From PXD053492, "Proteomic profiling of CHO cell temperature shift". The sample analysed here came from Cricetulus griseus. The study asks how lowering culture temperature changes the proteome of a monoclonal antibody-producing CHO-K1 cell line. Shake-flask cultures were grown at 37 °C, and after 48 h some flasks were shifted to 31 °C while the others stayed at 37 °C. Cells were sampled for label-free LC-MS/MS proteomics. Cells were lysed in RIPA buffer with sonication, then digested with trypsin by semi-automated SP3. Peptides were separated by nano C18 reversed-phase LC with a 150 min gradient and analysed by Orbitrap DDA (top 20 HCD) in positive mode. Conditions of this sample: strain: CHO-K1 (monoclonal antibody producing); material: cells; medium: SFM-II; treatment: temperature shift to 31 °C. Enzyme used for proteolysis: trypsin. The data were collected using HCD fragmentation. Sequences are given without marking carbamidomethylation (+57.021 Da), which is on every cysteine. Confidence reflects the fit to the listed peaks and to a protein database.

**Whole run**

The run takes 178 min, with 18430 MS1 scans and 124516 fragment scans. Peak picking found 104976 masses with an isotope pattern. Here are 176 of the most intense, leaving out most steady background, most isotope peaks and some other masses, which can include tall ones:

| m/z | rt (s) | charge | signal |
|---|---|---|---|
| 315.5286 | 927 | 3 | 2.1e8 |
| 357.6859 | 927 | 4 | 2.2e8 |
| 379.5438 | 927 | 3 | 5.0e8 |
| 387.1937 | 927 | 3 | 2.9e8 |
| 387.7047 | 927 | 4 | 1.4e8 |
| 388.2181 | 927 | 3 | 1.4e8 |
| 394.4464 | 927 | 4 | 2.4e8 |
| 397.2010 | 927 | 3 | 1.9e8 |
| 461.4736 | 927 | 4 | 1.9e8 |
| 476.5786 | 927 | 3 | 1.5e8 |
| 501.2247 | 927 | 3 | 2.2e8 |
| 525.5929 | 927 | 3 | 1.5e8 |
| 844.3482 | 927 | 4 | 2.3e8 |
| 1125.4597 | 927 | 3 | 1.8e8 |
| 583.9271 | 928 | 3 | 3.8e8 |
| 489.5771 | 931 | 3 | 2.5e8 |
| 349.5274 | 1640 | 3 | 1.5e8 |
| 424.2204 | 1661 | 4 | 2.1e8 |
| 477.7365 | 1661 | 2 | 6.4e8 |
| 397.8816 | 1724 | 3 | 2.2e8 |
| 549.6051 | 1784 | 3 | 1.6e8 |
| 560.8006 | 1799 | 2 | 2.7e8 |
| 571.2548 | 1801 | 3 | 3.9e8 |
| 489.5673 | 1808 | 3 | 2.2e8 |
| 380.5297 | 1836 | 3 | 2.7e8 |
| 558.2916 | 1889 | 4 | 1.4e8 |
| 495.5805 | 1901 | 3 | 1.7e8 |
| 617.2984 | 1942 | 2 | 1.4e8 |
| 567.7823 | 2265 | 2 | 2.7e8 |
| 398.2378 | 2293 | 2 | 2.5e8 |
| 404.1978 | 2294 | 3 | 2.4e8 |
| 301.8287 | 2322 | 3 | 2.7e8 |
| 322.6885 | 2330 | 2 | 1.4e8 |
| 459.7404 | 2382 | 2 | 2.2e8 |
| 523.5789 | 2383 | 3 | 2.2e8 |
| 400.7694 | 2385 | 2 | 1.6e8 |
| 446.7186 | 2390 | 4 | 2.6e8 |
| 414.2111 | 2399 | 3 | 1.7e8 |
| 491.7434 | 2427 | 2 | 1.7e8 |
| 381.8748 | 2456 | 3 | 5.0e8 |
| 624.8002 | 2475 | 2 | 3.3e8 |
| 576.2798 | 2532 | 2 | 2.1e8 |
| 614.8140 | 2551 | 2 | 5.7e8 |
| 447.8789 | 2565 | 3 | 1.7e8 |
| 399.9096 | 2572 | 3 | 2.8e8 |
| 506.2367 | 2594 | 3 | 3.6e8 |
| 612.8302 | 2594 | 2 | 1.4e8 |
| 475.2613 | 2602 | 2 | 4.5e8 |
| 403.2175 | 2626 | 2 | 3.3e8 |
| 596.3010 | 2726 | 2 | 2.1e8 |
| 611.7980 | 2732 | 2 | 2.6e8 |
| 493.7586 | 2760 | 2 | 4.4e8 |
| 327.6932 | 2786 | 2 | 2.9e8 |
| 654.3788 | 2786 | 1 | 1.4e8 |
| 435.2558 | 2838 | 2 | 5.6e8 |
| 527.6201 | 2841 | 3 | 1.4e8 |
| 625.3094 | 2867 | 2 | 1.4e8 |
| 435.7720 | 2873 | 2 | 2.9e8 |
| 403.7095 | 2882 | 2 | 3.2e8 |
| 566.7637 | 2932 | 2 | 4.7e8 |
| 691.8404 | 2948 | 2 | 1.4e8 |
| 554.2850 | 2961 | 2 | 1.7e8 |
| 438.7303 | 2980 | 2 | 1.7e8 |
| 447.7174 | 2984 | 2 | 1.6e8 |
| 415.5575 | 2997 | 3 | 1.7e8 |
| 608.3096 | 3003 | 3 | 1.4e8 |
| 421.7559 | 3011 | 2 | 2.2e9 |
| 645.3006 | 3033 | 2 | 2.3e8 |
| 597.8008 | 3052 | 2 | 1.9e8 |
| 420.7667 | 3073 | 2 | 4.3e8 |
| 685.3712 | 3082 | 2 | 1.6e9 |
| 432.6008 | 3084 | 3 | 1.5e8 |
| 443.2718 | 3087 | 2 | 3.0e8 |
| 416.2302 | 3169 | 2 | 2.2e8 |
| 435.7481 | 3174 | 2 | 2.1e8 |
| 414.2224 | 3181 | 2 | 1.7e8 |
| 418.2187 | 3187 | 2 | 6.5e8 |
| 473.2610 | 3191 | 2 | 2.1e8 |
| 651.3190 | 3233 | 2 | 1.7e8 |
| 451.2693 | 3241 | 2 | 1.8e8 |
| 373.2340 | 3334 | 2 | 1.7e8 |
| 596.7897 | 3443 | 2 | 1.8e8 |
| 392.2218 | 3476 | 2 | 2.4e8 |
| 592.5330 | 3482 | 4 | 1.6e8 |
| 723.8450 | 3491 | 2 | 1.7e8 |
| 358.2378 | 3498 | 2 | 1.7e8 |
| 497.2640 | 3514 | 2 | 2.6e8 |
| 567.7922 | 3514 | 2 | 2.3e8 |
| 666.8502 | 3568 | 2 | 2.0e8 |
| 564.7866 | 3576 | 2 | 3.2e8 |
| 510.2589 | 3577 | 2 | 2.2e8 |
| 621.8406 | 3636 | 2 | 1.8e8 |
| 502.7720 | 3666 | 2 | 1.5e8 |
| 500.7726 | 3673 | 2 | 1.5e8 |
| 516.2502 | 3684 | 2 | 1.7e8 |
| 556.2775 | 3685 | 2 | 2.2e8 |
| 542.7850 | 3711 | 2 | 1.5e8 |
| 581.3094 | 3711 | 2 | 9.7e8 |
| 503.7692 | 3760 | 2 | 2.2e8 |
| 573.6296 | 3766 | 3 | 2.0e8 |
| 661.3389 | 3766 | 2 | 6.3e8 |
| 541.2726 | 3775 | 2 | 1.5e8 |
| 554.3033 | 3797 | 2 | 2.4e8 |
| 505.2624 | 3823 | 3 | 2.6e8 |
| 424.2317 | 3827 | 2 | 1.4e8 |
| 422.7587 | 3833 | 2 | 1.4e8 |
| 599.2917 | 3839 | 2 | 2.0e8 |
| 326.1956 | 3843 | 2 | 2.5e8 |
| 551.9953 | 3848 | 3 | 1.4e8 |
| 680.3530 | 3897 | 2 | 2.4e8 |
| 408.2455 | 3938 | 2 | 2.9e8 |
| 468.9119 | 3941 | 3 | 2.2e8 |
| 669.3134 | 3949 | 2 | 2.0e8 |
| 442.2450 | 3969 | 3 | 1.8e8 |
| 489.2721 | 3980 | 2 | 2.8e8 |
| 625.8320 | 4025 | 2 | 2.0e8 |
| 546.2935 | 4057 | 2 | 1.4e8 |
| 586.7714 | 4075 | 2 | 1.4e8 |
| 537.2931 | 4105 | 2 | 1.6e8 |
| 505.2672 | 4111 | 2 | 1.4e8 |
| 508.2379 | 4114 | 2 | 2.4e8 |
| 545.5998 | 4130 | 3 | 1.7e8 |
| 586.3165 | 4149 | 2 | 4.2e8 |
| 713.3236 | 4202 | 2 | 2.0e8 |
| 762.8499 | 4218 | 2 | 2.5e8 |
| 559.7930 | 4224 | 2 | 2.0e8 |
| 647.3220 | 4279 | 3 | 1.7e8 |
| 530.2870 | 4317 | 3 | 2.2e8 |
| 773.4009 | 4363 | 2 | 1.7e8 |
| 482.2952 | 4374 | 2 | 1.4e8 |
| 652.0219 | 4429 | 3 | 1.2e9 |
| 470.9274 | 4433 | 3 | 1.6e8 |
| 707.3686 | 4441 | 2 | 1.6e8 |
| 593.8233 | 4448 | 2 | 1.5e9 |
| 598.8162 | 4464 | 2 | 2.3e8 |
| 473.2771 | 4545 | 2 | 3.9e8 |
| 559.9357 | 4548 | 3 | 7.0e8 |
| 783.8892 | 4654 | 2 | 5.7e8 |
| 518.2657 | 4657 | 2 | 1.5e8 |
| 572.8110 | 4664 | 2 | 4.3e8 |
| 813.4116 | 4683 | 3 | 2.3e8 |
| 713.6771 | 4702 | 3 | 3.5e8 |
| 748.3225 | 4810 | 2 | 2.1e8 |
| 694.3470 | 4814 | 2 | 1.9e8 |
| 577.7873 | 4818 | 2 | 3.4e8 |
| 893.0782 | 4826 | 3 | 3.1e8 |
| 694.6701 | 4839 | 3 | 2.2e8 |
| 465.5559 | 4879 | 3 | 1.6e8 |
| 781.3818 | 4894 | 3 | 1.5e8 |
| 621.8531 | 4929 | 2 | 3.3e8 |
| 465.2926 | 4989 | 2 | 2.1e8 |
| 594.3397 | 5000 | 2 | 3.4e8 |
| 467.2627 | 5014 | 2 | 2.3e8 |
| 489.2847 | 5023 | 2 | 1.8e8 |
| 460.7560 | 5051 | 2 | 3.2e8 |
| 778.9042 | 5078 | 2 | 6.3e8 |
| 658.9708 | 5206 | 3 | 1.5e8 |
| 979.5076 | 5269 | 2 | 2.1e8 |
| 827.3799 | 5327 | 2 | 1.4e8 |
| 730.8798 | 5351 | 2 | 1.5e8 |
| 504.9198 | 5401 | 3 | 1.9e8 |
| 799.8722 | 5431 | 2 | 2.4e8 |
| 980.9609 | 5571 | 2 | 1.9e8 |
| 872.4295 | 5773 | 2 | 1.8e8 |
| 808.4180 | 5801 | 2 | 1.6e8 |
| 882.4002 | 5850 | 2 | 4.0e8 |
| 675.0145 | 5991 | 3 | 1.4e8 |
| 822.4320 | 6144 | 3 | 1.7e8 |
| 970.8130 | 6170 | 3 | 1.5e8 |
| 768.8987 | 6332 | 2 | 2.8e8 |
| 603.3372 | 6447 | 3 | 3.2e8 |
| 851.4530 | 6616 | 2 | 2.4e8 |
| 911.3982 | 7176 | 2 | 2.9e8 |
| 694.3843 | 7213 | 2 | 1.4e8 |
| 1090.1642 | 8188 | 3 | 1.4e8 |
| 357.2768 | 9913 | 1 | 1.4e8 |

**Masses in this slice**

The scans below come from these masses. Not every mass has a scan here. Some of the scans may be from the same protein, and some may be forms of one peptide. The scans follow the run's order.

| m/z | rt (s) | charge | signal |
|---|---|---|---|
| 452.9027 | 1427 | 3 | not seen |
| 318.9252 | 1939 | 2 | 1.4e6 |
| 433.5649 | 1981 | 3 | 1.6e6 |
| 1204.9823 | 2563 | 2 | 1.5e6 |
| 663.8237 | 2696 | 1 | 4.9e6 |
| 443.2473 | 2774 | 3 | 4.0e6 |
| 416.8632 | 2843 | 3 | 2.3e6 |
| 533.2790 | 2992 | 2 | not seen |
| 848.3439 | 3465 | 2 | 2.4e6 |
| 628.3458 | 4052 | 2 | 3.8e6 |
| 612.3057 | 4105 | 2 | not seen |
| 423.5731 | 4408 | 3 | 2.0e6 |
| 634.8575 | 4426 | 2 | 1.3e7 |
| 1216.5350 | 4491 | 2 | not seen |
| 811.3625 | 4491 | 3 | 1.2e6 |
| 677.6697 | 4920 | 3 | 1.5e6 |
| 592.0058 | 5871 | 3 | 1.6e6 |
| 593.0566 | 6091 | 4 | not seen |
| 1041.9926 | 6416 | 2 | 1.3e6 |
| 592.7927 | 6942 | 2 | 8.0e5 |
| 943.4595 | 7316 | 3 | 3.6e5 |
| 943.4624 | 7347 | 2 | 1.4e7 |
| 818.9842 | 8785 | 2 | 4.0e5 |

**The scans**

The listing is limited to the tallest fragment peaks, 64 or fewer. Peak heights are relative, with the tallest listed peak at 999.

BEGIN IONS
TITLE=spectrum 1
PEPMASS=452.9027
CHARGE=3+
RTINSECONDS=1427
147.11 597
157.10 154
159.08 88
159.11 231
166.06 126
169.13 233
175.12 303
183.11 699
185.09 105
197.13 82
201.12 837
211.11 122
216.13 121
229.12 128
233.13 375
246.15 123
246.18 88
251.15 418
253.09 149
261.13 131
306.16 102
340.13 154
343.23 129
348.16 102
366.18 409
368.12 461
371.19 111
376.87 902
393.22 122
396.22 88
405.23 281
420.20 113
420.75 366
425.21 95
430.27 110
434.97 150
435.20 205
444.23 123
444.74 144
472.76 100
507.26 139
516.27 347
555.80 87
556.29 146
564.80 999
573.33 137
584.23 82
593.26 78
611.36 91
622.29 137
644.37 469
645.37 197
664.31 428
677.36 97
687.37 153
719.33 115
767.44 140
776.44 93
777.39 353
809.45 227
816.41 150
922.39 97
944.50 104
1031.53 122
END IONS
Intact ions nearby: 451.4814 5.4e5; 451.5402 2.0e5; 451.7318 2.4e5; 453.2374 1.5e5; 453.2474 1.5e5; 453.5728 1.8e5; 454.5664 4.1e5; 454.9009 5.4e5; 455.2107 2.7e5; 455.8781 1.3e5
Fragment assignments: y1 +K at 147.11, y2 +V at 246.18, y3 +P at 343.23, y4 +S at 430.27, y6 +EQ at 687.37, y7 +E at 816.41, y8 +K at 944.50, y8^2 at 472.76, y9 +S at 1031.53, y9^2 at 516.27, y10^2 +P at 564.80, y10^3 at 376.87, b2 +EV at 229.12, y9-H2O^2 at 507.26, y10-H2O^2 at 555.80, y10-NH3^2 at 556.29, b2-H2O at 211.11, a2 at 201.12
Suggested sequence: EVPSKEEQSPVK - 99%

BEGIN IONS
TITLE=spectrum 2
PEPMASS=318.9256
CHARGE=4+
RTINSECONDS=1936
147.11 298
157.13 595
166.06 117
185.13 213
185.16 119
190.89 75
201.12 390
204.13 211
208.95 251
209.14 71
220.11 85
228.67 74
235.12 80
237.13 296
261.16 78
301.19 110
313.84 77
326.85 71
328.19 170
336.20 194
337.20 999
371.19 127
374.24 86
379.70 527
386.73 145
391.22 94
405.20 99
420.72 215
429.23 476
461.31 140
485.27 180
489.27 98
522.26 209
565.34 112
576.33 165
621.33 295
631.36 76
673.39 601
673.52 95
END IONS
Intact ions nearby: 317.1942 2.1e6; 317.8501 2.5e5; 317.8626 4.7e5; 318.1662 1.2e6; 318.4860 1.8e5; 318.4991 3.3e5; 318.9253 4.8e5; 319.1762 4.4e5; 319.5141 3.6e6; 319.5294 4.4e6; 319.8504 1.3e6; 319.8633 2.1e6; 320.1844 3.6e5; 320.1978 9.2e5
Fragment assignments: no assignments
Suggested sequence: unassigned

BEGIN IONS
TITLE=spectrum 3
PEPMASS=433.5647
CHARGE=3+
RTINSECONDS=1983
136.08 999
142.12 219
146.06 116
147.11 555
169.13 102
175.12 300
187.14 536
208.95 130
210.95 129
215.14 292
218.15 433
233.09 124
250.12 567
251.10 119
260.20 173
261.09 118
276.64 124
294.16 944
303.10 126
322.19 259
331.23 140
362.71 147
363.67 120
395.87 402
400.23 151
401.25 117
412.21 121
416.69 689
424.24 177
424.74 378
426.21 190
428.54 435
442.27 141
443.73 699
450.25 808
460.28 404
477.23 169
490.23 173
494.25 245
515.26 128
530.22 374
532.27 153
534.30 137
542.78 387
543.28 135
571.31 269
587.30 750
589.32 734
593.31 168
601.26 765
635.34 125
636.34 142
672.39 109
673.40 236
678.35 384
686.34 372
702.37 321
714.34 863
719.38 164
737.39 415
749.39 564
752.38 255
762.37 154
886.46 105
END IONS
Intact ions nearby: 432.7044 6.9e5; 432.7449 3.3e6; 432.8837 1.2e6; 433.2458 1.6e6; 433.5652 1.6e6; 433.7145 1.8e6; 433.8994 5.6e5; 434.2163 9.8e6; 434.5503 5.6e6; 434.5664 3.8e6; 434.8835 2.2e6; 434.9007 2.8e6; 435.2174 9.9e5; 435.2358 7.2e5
Fragment assignments: y1 +R at 175.12, y4 +PVY at 534.30, y7 +AGS at 749.39, y8 +H at 886.46, y8^2 at 443.73, y9^2 +T at 494.25, y10^2 +P at 542.78, y11^2 +T at 593.31, y11^3 at 395.87, b2 +LT at 215.14, b7 at 678.35, a2 at 187.14, imm. Y at 136.08
Suggested sequence: LTPTHAGSPVYR - 99%
Probably mixed in: NYEEIAK, charge 2, m/z 433.71; its peaks: y1 at 147.11, y2 at 218.15, y3 at 331.23, y4 at 460.28, y5 at 589.32, y6 at 752.38

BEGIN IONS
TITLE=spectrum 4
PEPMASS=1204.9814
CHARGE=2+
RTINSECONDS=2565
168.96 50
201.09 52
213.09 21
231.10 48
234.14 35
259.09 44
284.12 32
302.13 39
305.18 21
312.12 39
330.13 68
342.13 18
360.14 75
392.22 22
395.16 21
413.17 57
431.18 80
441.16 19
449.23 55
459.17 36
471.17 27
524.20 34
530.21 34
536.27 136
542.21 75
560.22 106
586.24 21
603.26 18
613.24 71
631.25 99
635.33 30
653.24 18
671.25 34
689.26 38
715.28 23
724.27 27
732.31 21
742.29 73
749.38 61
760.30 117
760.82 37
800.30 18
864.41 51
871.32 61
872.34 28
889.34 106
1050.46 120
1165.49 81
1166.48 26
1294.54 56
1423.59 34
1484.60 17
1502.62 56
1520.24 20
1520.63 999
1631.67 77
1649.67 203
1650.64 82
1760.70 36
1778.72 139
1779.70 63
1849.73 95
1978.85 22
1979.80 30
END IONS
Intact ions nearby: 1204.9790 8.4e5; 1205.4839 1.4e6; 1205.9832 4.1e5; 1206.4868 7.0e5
Fragment assignments: y2 +SK at 234.14, y3 +A at 305.18, y4 +S at 392.22, y5 +G at 449.23, y6 +S at 536.27, y7 +V at 635.33, y8 +N at 749.38, y9 +D at 864.41, y11 +GE at 1050.46, y12 +D at 1165.49, y13 +E at 1294.54, y14 +E at 1423.59, y15 +P at 1520.63, y15^2 at 760.82, y16 +E at 1649.67, y17 +E at 1778.72, y18 +A at 1849.73, b2 +AE at 201.09, b3 +T at 302.13, b4 +E at 431.18, b5 +E at 560.22, b6 +A at 631.25, b7 +E at 760.30, b8 +E at 889.34, y15-H2O at 1502.62, y16-H2O at 1631.67, y17-H2O at 1760.70, b3-H2O at 284.12, b4-H2O at 413.17, b5-H2O at 542.21, b6-H2O at 613.24, b7-H2O at 742.29, b8-H2O at 871.32, a6 at 603.26, ET-H2O internal at 213.09, ET internal at 231.10, EE internal at 259.09, EEA-H2O internal at 312.12, EEA internal at 330.13, ETE-H2O internal at 342.13, ETE internal at 360.14, EEAE internal at 459.17, PEED internal at 471.17
Suggested sequence: AETEEAEEPEEDGEDNVSGSASK - 99%

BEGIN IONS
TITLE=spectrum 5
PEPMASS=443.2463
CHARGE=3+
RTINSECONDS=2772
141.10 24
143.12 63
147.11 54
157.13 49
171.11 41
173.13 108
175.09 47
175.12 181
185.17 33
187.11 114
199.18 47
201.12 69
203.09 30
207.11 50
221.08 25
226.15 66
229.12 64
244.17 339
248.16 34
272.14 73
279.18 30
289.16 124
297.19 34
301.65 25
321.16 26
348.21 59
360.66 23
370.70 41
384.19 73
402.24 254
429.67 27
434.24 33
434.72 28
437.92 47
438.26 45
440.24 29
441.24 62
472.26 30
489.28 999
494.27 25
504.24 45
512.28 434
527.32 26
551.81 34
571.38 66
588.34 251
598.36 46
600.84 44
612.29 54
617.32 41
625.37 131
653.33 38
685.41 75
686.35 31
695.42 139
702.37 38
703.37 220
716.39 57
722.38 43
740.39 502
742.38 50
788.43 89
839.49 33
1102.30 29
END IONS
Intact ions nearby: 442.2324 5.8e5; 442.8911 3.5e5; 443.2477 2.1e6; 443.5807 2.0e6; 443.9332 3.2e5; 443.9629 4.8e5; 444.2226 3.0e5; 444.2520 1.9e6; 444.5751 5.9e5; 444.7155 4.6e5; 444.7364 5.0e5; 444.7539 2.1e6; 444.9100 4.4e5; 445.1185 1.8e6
Fragment assignments: y1 +R at 175.12, y2 +N at 289.16, y3 +L at 402.24, y4 +S at 489.28, y5 +V at 588.34, y6 +D at 703.37, b2 +KP at 226.15, b3 +A at 297.19, b5 +SG at 441.24, b6 +A at 512.28, b7 +L at 625.37, b8 +D at 740.39, b8^2 at 370.70, y2-NH3 at 272.14, y4-NH3 at 472.26, y6-NH3 at 686.35, b3-H2O at 279.18, b6-H2O at 494.27, b8-H2O at 722.38, SL-CO internal at 173.13, VS internal at 187.11, SL internal at 201.12, LD internal at 229.12, PASGA internal at 384.19
Suggested sequence: KPASGALDVSLNR - 99%

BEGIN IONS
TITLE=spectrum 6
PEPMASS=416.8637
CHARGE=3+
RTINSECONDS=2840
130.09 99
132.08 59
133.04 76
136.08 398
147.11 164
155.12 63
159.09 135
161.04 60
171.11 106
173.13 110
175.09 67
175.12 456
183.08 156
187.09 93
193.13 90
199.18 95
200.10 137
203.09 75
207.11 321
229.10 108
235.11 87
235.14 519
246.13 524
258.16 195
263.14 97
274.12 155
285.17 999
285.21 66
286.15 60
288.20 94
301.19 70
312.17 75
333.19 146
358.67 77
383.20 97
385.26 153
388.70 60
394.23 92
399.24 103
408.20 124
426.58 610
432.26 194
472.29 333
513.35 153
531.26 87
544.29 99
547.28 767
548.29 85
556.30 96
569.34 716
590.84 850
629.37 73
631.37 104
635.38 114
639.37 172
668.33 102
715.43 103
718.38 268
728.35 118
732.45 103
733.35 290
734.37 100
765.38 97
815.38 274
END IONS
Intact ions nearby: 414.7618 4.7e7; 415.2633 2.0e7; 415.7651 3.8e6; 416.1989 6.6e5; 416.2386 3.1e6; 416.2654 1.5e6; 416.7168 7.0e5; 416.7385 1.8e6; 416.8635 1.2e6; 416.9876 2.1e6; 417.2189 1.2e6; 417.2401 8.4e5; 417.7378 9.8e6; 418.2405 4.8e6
Fragment assignments: y1 +R at 175.12, y2 +H at 312.17, y4 +LM at 556.30, y6 +GD at 728.35, y7 +S at 815.38, y7^2 at 408.20, b2 +AQ at 200.10, b2-NH3 at 183.08
Suggested sequence: AQSFSGDLMHR - 90%

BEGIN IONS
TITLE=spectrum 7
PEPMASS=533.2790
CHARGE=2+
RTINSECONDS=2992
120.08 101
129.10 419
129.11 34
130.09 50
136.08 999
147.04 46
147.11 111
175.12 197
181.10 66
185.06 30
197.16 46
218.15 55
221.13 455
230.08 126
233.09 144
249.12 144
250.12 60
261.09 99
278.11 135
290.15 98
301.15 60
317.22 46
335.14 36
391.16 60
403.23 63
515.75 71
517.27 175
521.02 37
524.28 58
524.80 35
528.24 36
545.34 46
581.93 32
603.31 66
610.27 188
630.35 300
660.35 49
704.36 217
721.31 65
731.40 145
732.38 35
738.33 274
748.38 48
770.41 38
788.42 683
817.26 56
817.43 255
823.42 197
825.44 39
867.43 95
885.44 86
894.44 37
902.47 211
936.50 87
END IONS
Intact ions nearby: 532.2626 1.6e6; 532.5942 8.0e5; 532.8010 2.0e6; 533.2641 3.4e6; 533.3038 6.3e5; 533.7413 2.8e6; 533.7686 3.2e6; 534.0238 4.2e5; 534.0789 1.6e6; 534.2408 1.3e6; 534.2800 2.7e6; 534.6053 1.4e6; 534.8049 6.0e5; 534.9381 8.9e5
Fragment assignments: y1 +K at 147.11, y2 +A at 218.15, y3 +V at 317.22, y6 +DID at 660.35, y7 +Y at 823.42, y8 +L at 936.50, y1-H2O at 129.10, y1-NH3 at 130.09, imm. Y at 136.08
Suggested sequence: ELYDIDVAK - 90%; TFLTNDQVK - 5%
The fragments do not clearly separate these candidates.
Probably mixed in: YNGTLNLDR, charge 2, m/z 533.26; its peaks: y1 at 175.12, b2 at 278.11, y2 at 290.15, b3 at 335.14, y3 at 403.23, y4 at 517.27, y5 at 630.35, y6 at 731.40, y7 at 788.42, y8 at 902.47

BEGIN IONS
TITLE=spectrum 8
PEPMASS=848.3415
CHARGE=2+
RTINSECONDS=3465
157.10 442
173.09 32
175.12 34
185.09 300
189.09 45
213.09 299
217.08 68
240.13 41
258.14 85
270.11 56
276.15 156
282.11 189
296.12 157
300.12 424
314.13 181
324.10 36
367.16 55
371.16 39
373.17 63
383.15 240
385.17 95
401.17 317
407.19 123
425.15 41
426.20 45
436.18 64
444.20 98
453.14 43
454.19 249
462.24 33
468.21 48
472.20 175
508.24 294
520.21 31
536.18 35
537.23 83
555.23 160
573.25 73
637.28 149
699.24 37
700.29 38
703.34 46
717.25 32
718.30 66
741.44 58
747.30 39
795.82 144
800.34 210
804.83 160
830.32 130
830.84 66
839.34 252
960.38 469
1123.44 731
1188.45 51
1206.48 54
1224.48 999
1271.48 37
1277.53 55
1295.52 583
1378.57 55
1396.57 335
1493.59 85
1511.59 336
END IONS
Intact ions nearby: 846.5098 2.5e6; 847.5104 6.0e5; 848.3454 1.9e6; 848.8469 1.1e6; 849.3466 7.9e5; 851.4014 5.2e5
Fragment assignments: y2 +EK at 276.15, y3 +M at 407.19, y4 +T at 508.24, y5 +E at 637.28, y6 +Y at 800.34, y7 +C at 960.38, y8 +Y at 1123.44, y9 +T at 1224.48, y10 +A at 1295.52, y11 +T at 1396.57, y12 +D at 1511.59, y13^2 +P at 804.83, b2 +SP at 185.09, b3 +D at 300.12, b4 +T at 401.17, b5 +A at 472.20, b6 +T at 573.25, b10 at 1188.45, y2-H2O at 258.14, y9-H2O at 1206.48, y11-H2O at 1378.57, y12-H2O at 1493.59, y12-H2O^2 at 747.30, y13-H2O^2 at 795.82, b3-H2O at 282.11, b4-H2O at 383.15, b5-H2O at 454.19, b6-H2O at 555.23, b7-H2O at 718.30, b11-H2O at 1271.48, a2 at 157.10, a4 at 373.17, a5 at 444.20, precursor-H2O^2 at 839.34, TA internal at 173.09, DT-CO internal at 189.09, PD internal at 213.09, DT internal at 217.08, PDT-H2O internal at 296.12, PDT internal at 314.13, YC internal at 324.10, PDTA internal at 385.17, TYC internal at 425.15, CYE internal at 453.14
Suggested sequence: SPDTATYCYETMEK - 99%

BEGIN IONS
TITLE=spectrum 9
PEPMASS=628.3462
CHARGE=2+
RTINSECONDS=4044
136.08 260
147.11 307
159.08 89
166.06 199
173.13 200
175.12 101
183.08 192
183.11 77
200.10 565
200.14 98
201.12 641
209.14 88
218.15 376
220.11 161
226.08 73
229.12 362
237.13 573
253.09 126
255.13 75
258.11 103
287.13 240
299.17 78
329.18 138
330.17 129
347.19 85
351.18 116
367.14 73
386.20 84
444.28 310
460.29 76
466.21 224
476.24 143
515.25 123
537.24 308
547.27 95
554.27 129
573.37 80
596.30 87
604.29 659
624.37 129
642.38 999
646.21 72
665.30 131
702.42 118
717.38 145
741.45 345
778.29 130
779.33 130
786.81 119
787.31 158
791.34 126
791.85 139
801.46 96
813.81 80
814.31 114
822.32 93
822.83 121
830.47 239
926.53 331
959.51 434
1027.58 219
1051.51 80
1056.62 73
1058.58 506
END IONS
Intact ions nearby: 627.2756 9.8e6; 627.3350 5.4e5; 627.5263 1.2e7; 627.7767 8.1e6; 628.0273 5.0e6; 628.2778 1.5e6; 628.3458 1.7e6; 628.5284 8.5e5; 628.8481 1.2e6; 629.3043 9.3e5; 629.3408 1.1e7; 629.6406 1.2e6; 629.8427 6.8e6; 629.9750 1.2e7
Fragment assignments: y1 +K at 147.11, y4 +PTV at 444.28, y6 +PT at 642.38, y7 +V at 741.45, y9 +GQ at 926.53, y10 +T at 1027.58, b2 +DL at 229.12, b3 +T at 330.17, b5 +GQ at 515.25, y6-H2O at 624.37, b6-H2O at 596.30, a2 at 201.12, TGQ internal at 287.13, TGQV internal at 386.20
Suggested sequence: DLTGQVPTPTVK - 99%
Probably mixed in: VHNDAQNFDYDHDAFLGAEEAK, charge 4, m/z 627.27; its peaks: y2 at 218.15, b2 at 237.13, b3 at 351.18, b4 at 466.21, y4 at 476.24, b5 at 537.24, y5 at 547.27, y6 at 604.29, b6 at 665.30, y7 at 717.38

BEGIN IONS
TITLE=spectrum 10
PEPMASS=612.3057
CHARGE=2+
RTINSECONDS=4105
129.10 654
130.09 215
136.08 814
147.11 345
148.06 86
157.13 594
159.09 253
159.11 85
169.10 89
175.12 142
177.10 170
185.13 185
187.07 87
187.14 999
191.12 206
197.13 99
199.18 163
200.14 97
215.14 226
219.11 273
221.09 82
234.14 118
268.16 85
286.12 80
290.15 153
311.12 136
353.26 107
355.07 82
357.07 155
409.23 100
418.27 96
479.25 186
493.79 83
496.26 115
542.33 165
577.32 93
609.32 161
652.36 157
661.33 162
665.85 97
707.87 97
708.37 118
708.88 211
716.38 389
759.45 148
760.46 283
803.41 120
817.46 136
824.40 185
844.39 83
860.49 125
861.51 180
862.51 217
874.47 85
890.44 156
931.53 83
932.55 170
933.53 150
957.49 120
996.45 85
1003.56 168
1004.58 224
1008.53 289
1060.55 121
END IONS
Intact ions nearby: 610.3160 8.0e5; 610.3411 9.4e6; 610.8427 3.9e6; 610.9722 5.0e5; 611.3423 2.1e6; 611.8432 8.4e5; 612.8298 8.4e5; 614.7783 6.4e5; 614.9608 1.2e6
Fragment assignments: y1 +K at 147.11, y2 +S at 234.14, y4 +AI at 418.27, y7 +NWV at 817.46, y7^2 at 409.23, y8 +G at 874.47, y10 +GE at 1060.55, b2 +YG at 221.09, y1-H2O at 129.10, y1-NH3 at 130.09, imm. Y at 136.08, imm. W at 159.09
Suggested sequence: YGEGNWVAISK - 99%

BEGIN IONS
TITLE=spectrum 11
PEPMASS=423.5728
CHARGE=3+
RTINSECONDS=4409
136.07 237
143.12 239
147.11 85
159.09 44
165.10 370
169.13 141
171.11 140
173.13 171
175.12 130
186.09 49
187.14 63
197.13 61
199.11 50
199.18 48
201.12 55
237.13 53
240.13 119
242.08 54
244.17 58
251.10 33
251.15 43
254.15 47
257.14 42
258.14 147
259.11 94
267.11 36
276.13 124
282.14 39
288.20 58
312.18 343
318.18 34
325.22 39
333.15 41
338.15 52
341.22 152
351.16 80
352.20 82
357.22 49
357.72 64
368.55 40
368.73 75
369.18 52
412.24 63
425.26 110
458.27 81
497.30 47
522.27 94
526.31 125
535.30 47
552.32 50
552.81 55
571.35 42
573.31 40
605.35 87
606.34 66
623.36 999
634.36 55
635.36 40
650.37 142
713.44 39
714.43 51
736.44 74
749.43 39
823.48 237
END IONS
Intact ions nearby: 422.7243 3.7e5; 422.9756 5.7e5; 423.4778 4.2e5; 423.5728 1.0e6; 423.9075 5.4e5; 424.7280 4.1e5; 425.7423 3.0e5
Fragment assignments: y1 +R at 175.12, y2 +L at 288.20, y3 +H at 425.26, y4 +T at 526.31, y5 +P at 623.36, y5^2 at 312.18, y6 +L at 736.44, y6^2 at 368.73, y7 +S at 823.48, y7^2 at 412.24, y9^2 +GL at 497.30, b2 +FQ at 276.13, b3 +G at 333.15, y5-H2O at 605.35, y10-H2O^2 at 552.32, y10-NH3^2 at 552.81, b2-NH3 at 259.11, GL-CO internal at 143.12, GL internal at 171.11, LS-CO internal at 173.13, QG internal at 186.09, PT internal at 199.11, LS internal at 201.12, GLS-H2O internal at 240.13, HL internal at 251.15, GLS internal at 258.14
Suggested sequence: FQGLSLPTHLR - 99%

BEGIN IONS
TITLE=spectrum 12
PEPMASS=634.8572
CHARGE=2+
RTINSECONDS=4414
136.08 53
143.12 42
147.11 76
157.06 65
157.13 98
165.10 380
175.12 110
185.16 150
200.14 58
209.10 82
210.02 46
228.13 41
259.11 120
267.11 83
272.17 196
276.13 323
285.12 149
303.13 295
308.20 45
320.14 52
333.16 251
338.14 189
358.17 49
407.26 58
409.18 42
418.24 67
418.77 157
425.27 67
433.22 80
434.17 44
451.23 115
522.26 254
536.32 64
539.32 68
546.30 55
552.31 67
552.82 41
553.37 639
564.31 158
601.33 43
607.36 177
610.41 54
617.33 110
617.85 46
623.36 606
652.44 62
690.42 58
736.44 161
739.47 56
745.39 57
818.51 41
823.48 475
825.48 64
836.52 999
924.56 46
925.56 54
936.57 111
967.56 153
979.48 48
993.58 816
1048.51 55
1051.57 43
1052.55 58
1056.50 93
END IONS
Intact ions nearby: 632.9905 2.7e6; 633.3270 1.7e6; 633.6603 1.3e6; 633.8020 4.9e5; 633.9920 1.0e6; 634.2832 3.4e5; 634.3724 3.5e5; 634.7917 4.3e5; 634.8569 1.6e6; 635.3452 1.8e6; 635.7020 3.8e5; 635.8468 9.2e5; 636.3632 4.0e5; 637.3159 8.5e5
Same neutral mass as scan 11, at another charge and at about the same time. Recurring here: that scan's b2, b3, y1, y5, y6 and y7.
Fragment assignments: y1 +R at 175.12, y5 at 623.36, y6 +L at 736.44, y7 +S at 823.48, y8 +L at 936.57, y9 +G at 993.58, b2 +FQ at 276.13, b3 +G at 333.16, y10-H2O^2 at 552.31, b2-NH3 at 259.11
Suggested sequence: FQGLSLPTHLR - 99%

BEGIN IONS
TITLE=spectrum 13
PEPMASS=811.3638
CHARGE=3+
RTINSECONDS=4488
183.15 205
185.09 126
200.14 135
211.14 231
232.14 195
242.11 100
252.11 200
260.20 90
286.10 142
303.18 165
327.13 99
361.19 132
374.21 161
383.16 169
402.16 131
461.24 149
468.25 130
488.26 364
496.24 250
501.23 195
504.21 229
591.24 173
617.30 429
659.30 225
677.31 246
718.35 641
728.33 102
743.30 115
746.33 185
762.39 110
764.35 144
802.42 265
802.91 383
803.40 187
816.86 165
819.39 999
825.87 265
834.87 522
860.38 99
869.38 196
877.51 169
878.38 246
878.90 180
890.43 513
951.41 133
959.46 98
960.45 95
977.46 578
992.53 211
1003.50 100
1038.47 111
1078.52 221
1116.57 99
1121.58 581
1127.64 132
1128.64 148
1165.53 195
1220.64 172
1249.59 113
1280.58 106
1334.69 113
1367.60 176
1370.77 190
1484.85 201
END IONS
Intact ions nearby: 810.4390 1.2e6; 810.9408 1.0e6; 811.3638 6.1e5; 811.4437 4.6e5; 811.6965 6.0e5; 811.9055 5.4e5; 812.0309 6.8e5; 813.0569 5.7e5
Fragment assignments: y2 +GR at 232.14, y3 +A at 303.18, y4 +A at 374.21, y5 +N at 488.26, y6 +E at 617.30, y7 +T at 718.35, y8 +T at 819.39, y9 +A at 890.43, y10 +S at 977.46, y11 +T at 1078.52, y12 +S at 1165.53, y13 +D at 1280.58, y14 +S at 1367.60, y17^2 +PGF at 834.87, y18^2 +S at 878.38, b6 at 677.31, b7 +S at 764.35, y10-H2O at 959.46, y10-NH3 at 960.45, y17-H2O^2 at 825.87, y18-H2O^2 at 869.38, y19-NH3^2 at 951.41, b3-H2O at 286.10, b4-H2O at 383.16, b5-H2O at 496.24, b6-H2O at 659.30, b7-H2O at 746.33, PL-CO internal at 183.15, SP internal at 185.09, PL internal at 211.14, SPG internal at 242.11, SPLY internal at 461.24, PGFSD internal at 504.21, PGFSDS internal at 591.24
Suggested sequence: ESSPLYSPGFSDSTSATTENAAGR - 99%

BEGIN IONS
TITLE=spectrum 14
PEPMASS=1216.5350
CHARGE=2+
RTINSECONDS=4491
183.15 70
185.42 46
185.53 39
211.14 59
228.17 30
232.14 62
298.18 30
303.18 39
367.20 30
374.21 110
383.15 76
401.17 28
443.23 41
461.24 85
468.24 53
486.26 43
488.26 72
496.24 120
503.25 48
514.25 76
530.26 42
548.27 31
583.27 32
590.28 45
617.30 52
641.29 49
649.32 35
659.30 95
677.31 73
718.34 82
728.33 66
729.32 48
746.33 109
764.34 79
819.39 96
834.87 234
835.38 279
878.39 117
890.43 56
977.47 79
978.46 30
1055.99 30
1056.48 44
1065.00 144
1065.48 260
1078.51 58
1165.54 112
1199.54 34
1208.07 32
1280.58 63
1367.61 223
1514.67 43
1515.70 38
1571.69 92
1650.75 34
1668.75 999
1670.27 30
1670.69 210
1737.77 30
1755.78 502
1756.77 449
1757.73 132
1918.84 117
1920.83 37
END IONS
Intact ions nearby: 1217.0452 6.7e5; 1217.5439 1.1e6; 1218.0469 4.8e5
The same neutral mass as scan 13, at another charge and at about the same time. The peaks in common include scan 13's y9, y10, y11, y12, y13, y14, y17^2 and y18^2.
Fragment assignments: y2 +GR at 232.14, y3 +A at 303.18, y4 +A at 374.21, y5 +N at 488.26, y6 +E at 617.30, y7 +T at 718.34, y8 +T at 819.39, y9 +A at 890.43, y10 +S at 977.47, y11 +T at 1078.51, y12 +S at 1165.54, y12^2 at 583.27, y13 +D at 1280.58, y14 +S at 1367.61, y15 +F at 1514.67, y16 +G at 1571.69, y17 +P at 1668.75, y17^2 at 834.87, y18 +S at 1755.78, y18^2 at 878.39, y19 +Y at 1918.84, y21^2 +PL at 1065.00, b4 at 401.17, b5 +L at 514.25, b6 +Y at 677.31, b7 +S at 764.34, b10 +PGF at 1065.48, y17-H2O at 1650.75, y18-H2O at 1737.77, y21-H2O^2 at 1055.99, y21-NH3^2 at 1056.48, b4-H2O at 383.15, b5-H2O at 496.24, b6-H2O at 659.30, b7-H2O at 746.33, a5 at 486.26, a6 at 649.32, PL-CO internal at 183.15, PL internal at 211.14, SPL internal at 298.18, SPLY internal at 461.24, y17^2 iso1 at 835.38
Suggested sequence: ESSPLYSPGFSDSTSATTENAAGR - 99%

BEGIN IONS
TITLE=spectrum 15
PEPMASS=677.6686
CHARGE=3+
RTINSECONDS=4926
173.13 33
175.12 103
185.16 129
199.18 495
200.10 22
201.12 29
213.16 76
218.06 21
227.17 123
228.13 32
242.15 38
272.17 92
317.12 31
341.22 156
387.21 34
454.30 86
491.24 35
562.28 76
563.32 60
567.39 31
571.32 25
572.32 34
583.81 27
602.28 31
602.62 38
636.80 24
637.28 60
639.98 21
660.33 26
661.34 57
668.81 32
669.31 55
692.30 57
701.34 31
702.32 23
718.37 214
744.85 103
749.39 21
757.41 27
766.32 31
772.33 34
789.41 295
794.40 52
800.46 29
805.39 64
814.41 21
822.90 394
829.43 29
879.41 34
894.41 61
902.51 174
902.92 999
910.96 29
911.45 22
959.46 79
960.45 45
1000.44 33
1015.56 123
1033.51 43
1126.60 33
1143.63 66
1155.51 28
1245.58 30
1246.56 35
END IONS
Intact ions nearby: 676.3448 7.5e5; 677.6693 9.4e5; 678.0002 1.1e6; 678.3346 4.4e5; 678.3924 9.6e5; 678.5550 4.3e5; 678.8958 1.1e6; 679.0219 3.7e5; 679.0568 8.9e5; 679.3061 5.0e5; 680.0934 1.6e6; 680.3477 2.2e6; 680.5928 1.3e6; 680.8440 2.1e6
Fragment assignments: y1 +R at 175.12, y5 at 692.30, y6 +L at 805.39, y8 +EV at 1033.51, y10 +PD at 1245.58, y11^2 +R at 701.34, y12^2 +S at 744.85, y13^2 +V at 794.40, y14^2 +G at 822.90, y15^2 +C at 902.92, y15^3 at 602.28, y16^2 +I at 959.46, y16^3 at 639.98, b2 +LI at 227.17, b3 +C at 387.21, y15-NH3^2 at 894.41, b9-NH3^2 at 491.24, b12-H2O^2 at 661.34, a2 at 199.18, CGV internal at 317.12
Suggested sequence: LICGVSRPDEVLECVER - 99%
Probably mixed in: IVQLLAGVADQTK, charge 2, m/z 678.40; its peaks: b2 at 213.16, b3 at 341.22, b4 at 454.30, y5 at 562.28, b5 at 567.39, y7 at 718.37, y8 at 789.41, y11 at 1143.63

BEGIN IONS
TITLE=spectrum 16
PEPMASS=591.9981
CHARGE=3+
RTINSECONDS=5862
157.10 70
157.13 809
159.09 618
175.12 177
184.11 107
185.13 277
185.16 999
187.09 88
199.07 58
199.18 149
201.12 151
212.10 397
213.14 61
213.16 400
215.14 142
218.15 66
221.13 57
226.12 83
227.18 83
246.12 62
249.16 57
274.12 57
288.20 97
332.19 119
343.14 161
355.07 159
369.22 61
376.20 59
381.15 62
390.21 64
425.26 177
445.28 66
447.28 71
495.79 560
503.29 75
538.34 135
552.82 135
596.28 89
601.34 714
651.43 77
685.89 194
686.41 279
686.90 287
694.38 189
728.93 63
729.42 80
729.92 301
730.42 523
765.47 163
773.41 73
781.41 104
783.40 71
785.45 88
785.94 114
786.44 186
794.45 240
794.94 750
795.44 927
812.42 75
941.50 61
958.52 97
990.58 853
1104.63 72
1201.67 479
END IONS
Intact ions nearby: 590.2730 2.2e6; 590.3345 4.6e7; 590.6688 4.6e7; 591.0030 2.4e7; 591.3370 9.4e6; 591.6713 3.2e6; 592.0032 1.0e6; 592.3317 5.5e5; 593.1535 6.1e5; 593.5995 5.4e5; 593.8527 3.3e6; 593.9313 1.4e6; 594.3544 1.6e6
Fragment assignments: y1 +R at 175.12, y2 +I at 288.20, y3 +H at 425.26, y3^2 at 213.14, y4 +L at 538.34, y5 +L at 651.43, y6 +N at 765.47, y8 +PQ at 990.58, y8^2 at 495.79, y9 +N at 1104.63, y9^2 at 552.82, y10 +P at 1201.67, y10^2 at 601.34, y11^2 +W at 694.38, y13^2 +SS at 781.41, b2 +VI at 213.16, b4-H2O at 369.22, a2 at 185.16, PN-CO internal at 184.11, LL-CO internal at 199.18, IS internal at 201.12, PN internal at 212.10, PQ internal at 226.12, LL internal at 227.18, SW-CO internal at 246.12, SW internal at 274.12, imm. W at 159.09
Suggested sequence: VISSWPNPQNLLHIR - 90%

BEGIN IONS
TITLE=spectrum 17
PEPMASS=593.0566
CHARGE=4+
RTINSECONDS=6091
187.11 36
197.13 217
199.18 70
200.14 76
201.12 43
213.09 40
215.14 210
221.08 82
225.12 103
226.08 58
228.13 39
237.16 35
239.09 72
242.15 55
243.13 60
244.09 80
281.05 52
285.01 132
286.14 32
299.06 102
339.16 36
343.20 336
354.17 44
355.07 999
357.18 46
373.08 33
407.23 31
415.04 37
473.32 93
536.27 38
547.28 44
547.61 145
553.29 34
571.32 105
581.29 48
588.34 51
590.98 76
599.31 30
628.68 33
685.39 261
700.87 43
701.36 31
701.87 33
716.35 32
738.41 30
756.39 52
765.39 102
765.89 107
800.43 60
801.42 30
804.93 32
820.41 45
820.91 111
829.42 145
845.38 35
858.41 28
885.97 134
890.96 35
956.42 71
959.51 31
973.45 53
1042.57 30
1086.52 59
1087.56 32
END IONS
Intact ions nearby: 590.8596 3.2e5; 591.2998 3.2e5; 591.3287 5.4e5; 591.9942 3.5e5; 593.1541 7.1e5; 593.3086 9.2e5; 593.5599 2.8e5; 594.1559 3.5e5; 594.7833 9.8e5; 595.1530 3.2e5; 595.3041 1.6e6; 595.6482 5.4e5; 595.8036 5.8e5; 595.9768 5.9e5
Fragment assignments: y4 at 473.32, y4^2 at 237.16, y5 +D at 588.34, y6 +P at 685.39, y6^2 at 343.20, y7 +D at 800.43, y9 +EL at 1042.57, y12^2 +TEK at 700.87, y13^2 +E at 765.39, y14^2 +Q at 829.42, y14^3 at 553.29, y15^2 +I at 885.97, y15^3 at 590.98, y16^3 +I at 628.68, b2 +EL at 243.13, b5 +ENI at 599.31, y3-NH3^2 at 200.14, y5-NH3 at 571.32, y13-H2O^2 at 756.39, y14-H2O^2 at 820.41, y14-NH3^2 at 820.91, b2-H2O at 225.12, b3-H2O at 354.17, b5-H2O at 581.29, a2 at 215.14, DP internal at 213.09, EN-H2O internal at 226.08, NI internal at 228.13, IQ internal at 242.15, EN internal at 244.09, DGL internal at 286.14, LEN-H2O internal at 339.16, LEN internal at 357.18, y13^2 iso1 at 765.89
Suggested sequence: ELENIIQETEKELDPDGLRK - 99%

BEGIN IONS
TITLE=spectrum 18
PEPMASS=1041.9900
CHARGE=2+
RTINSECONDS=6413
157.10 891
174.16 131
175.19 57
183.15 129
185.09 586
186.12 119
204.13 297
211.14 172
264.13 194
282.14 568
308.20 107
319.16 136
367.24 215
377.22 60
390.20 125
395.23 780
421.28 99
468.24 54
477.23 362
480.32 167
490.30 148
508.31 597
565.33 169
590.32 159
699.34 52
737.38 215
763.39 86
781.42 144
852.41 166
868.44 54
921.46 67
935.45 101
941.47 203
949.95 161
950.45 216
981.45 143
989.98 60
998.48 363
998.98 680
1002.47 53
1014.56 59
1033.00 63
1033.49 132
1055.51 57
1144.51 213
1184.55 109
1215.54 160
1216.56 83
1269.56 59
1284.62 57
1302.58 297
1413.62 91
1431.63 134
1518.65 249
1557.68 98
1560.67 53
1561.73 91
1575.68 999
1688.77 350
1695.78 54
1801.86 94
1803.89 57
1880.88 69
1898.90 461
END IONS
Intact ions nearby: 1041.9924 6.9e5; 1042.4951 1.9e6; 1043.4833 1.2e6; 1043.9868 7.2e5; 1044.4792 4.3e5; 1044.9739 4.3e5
Fragment assignments: y2 +GK at 204.13, y3 +D at 319.16, y4 +A at 390.20, y5 +S at 477.23, y6 +L at 590.32, y7 +F at 737.38, y8 +D at 852.41, y9 +E at 981.45, y10 +Y at 1144.51, y11 +A at 1215.54, y12 +S at 1302.58, y13 +E at 1431.63, y14 +S at 1518.65, y15 +G at 1575.68, y16 +I at 1688.77, y17 +L at 1801.86, y18 +P at 1898.90, y18^2 at 949.95, y19^2 +P at 998.48, b2 +SP at 185.09, b3 +P at 282.14, b4 +L at 395.23, b5 +I at 508.31, b6 +G at 565.33, b8 +SE at 781.42, b9 +S at 868.44, y2-H2O at 186.12, y13-H2O at 1413.62, y15-H2O at 1557.68, y18-H2O at 1880.88, b3-H2O at 264.13, b4-H2O at 377.22, b5-H2O at 490.30, b8-H2O at 763.39, b10-H2O at 921.46, a2 at 157.10, a4 at 367.24, a5 at 480.32, precursor-H2O^2 at 1033.00, precursor-NH3^2 at 1033.49, PL-CO internal at 183.15, PL internal at 211.14, PPL internal at 308.20, PPLI internal at 421.28, y18^2 iso1 at 950.45, y19^2 iso1 at 998.98
Suggested sequence: SPPLIGSESAYEDFLSADGK - 99%

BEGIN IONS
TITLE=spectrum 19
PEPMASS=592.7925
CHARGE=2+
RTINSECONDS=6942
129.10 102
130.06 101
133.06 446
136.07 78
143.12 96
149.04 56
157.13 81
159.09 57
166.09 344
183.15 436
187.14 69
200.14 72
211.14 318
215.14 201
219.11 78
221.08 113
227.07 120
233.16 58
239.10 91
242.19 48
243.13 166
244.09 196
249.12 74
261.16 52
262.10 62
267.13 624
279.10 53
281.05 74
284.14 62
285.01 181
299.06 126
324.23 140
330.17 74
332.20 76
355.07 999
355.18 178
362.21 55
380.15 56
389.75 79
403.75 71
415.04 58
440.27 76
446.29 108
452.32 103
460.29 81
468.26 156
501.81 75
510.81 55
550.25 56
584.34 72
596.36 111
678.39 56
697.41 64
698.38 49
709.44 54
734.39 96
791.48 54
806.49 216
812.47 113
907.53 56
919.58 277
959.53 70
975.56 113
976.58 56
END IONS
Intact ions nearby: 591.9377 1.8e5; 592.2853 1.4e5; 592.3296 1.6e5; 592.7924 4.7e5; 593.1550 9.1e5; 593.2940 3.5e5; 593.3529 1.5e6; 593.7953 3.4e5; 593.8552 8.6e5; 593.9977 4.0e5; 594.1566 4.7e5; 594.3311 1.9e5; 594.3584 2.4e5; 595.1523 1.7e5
Fragment assignments: y1 +N at 133.06, y2 +E at 262.10, b2 +LT at 215.14, b3 +D at 330.17, y2-H2O at 244.09, a2 at 187.14, imm. Y at 136.07
Suggested sequence: LTDYVAFLEN - 90%

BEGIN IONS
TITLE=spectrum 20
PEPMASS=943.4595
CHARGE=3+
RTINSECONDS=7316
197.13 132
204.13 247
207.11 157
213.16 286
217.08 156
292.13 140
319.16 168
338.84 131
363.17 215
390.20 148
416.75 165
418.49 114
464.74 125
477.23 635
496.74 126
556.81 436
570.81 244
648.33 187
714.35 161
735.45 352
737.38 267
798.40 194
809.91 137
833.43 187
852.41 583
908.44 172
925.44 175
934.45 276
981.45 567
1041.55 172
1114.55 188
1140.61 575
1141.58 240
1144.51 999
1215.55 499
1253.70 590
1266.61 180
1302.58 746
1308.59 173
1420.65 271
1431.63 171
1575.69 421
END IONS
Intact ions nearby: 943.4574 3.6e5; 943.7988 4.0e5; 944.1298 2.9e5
Against scan 18, the neutral mass is about 745.39 Da heavier. Recurring here: that scan's y7, y8, y9, y10, y11, y12, y13 and y15. Moved by the same mass: scan 18's b4 to 1140.61 (b10 here), b5 to 1253.70 (b11 here).
Fragment assignments: y2 +GK at 204.13, y3 +D at 319.16, y4 +A at 390.20, y5 +S at 477.23, y7 +FL at 737.38, y8 +D at 852.41, y9 +E at 981.45, y10 +Y at 1144.51, y11 +A at 1215.55, y12 +S at 1302.58, y13 +E at 1431.63, y15 +GS at 1575.69, b2 +VL at 213.16, b7 at 833.43, b10 +PPL at 1140.61, b10^2 at 570.81, b11 +I at 1253.70, b7-H3PO4 at 735.45, b8-H3PO4^2 at 416.75, SE internal at 217.08
Suggested sequence: VLS[Phospho]PLRSPPLIGSESAYEDFLSADGK - 70%; VLSPLRS[Phospho]PPLIGSESAYEDFLSADGK - 25%
Same sequence; the site is what is uncertain.

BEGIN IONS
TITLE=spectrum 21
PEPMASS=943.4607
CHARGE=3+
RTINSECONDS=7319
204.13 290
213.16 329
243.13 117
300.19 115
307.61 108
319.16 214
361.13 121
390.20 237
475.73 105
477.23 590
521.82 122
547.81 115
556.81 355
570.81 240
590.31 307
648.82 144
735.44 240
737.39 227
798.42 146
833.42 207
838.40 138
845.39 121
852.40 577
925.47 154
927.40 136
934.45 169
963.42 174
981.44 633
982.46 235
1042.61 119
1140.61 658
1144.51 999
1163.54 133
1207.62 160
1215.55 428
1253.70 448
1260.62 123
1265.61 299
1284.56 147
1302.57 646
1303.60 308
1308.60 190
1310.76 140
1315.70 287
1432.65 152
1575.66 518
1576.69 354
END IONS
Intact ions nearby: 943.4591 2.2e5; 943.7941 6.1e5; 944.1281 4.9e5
Against scan 18, the neutral mass is about 745.39 Da heavier. Recurring here: that scan's y6, y7, y8, y9, y10, y11, y12 and y15. Shifted by that mass: scan 18's b4 to 1140.61 (b10 here), b5 to 1253.70 (b11 here).
Fragment assignments: y2 +GK at 204.13, y3 +D at 319.16, y4 +A at 390.20, y5 +S at 477.23, y6 +L at 590.31, y7 +F at 737.39, y8 +D at 852.40, y9 +E at 981.44, y10 +Y at 1144.51, y11 +A at 1215.55, y12 +S at 1302.57, y15 +GSE at 1575.66, y24^2 at 1308.60, b2 +VL at 213.16, b3 +S at 300.19, b7 at 833.42, b10 +PPL at 1140.61, b10^2 at 570.81, b11 +I at 1253.70, y9-H2O at 963.42, y12-H2O at 1284.56, b7-H3PO4 at 735.44, b10-H3PO4^2 at 521.82, b15-H2O^2 at 798.42, GSES internal at 361.13
Suggested sequence: VLSPLRS[Phospho]PPLIGSESAYEDFLSADGK - 65%; VLS[Phospho]PLRSPPLIGSESAYEDFLSADGK - 25%
Same sequence; the site is what is uncertain.

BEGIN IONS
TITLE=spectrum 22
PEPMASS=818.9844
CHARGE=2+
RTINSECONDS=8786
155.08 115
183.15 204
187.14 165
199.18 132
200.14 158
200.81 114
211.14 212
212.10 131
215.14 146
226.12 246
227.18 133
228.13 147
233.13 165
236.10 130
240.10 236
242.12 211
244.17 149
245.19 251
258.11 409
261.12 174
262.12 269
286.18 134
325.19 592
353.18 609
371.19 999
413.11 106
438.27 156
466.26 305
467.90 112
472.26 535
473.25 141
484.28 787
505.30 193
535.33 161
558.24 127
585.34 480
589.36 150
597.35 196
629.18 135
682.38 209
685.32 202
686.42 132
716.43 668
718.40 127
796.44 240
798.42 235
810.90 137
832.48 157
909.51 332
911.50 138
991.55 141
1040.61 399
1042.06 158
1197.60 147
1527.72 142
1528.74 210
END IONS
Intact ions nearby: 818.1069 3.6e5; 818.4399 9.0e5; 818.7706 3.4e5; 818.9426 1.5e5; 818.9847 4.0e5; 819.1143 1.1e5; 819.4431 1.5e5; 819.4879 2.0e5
Fragment assignments: y2 +IL at 245.19, y6 at 716.43, y9 +PQV at 1040.61, b2 +EQ at 258.11, b3 +L at 371.19, b4 +I at 484.28, b5 +I at 597.35, y2-H2O at 227.18, b2-H2O at 240.10, b3-H2O at 353.18, b4-H2O at 466.26, PQV internal at 325.19, IPQV internal at 438.27, PLFN internal at 472.26, PLFNI internal at 585.34
Suggested sequence: EQLIIPQVPLFNIL - 90%

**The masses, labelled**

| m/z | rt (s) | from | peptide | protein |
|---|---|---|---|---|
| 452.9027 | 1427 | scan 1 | EVPSKEEQSPVK | Map1b |
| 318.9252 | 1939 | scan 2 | no label | - |
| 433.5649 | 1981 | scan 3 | LTPTHAGSPVYR | Snx33 |
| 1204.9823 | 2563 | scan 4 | AETEEAEEPEEDGEDNVSGSASK | Map1b |
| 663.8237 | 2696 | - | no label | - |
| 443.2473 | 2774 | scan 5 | KPASGALDVSLNR | Cops8 |
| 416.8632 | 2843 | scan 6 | AQSFSGDLMHR | Tmem87a |
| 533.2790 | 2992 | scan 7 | ELYDIDVAK | a variant or close relative of Large ribosomal subunit protein uL23 (G3IGI0) |
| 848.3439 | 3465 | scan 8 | SPDTATYCYETMEK | Map1b |
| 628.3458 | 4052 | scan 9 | DLTGQVPTPTVK | Map1b |
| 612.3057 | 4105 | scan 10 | YGEGNWVAISK | Terf2 |
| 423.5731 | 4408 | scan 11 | FQGLSLPTHLR | Mrpl39 |
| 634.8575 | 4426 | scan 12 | FQGLSLPTHLR | Mrpl39 |
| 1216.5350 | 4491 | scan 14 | ESSPLYSPGFSDSTSATTENAAGR | Map1b |
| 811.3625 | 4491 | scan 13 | ESSPLYSPGFSDSTSATTENAAGR | Map1b |
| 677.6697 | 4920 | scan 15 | LICGVSRPDEVLECVER | Qtrt2 |
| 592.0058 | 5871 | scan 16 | VISSWPNPQNLLHIR | Glmp |
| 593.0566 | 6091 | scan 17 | ELENIIQETEKELDPDGLRK | Endoplasmic reticulum lectin (A0A061IMM8) |
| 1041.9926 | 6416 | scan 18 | SPPLIGSESAYEDFLSADGK | Map1b |
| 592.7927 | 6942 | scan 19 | LTDYVAFLEN | Cops8 |
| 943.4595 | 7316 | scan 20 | VLS[Phospho]PLRSPPLIGSESAYEDFLSADGK (site uncertain) | Map1b |
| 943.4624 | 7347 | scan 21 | VLSPLRS[Phospho]PPLIGSESAYEDFLSADGK (site uncertain) | Map1b |
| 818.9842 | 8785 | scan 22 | EQLIIPQVPLFNIL | Usp39 |

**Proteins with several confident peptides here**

- Scans 1, 4, 8, 9, 13, 14, 18, 20 and 21: 7 peptides of Microtubule-associated protein 1B isoform X2 (Map1b, A0A9J7GQS9). These scans cover residues 557-568, 643-654, 982-1004, 1429-1454, 1823-1846 and 2065-2078 of its 2499 residues.
- Scans 5 and 19: 2 peptides of COP9 signalosome complex subunit 8 (Cops8, G3IHZ2). These scans cover residues 166-178 and 200-209 of its 209 residues.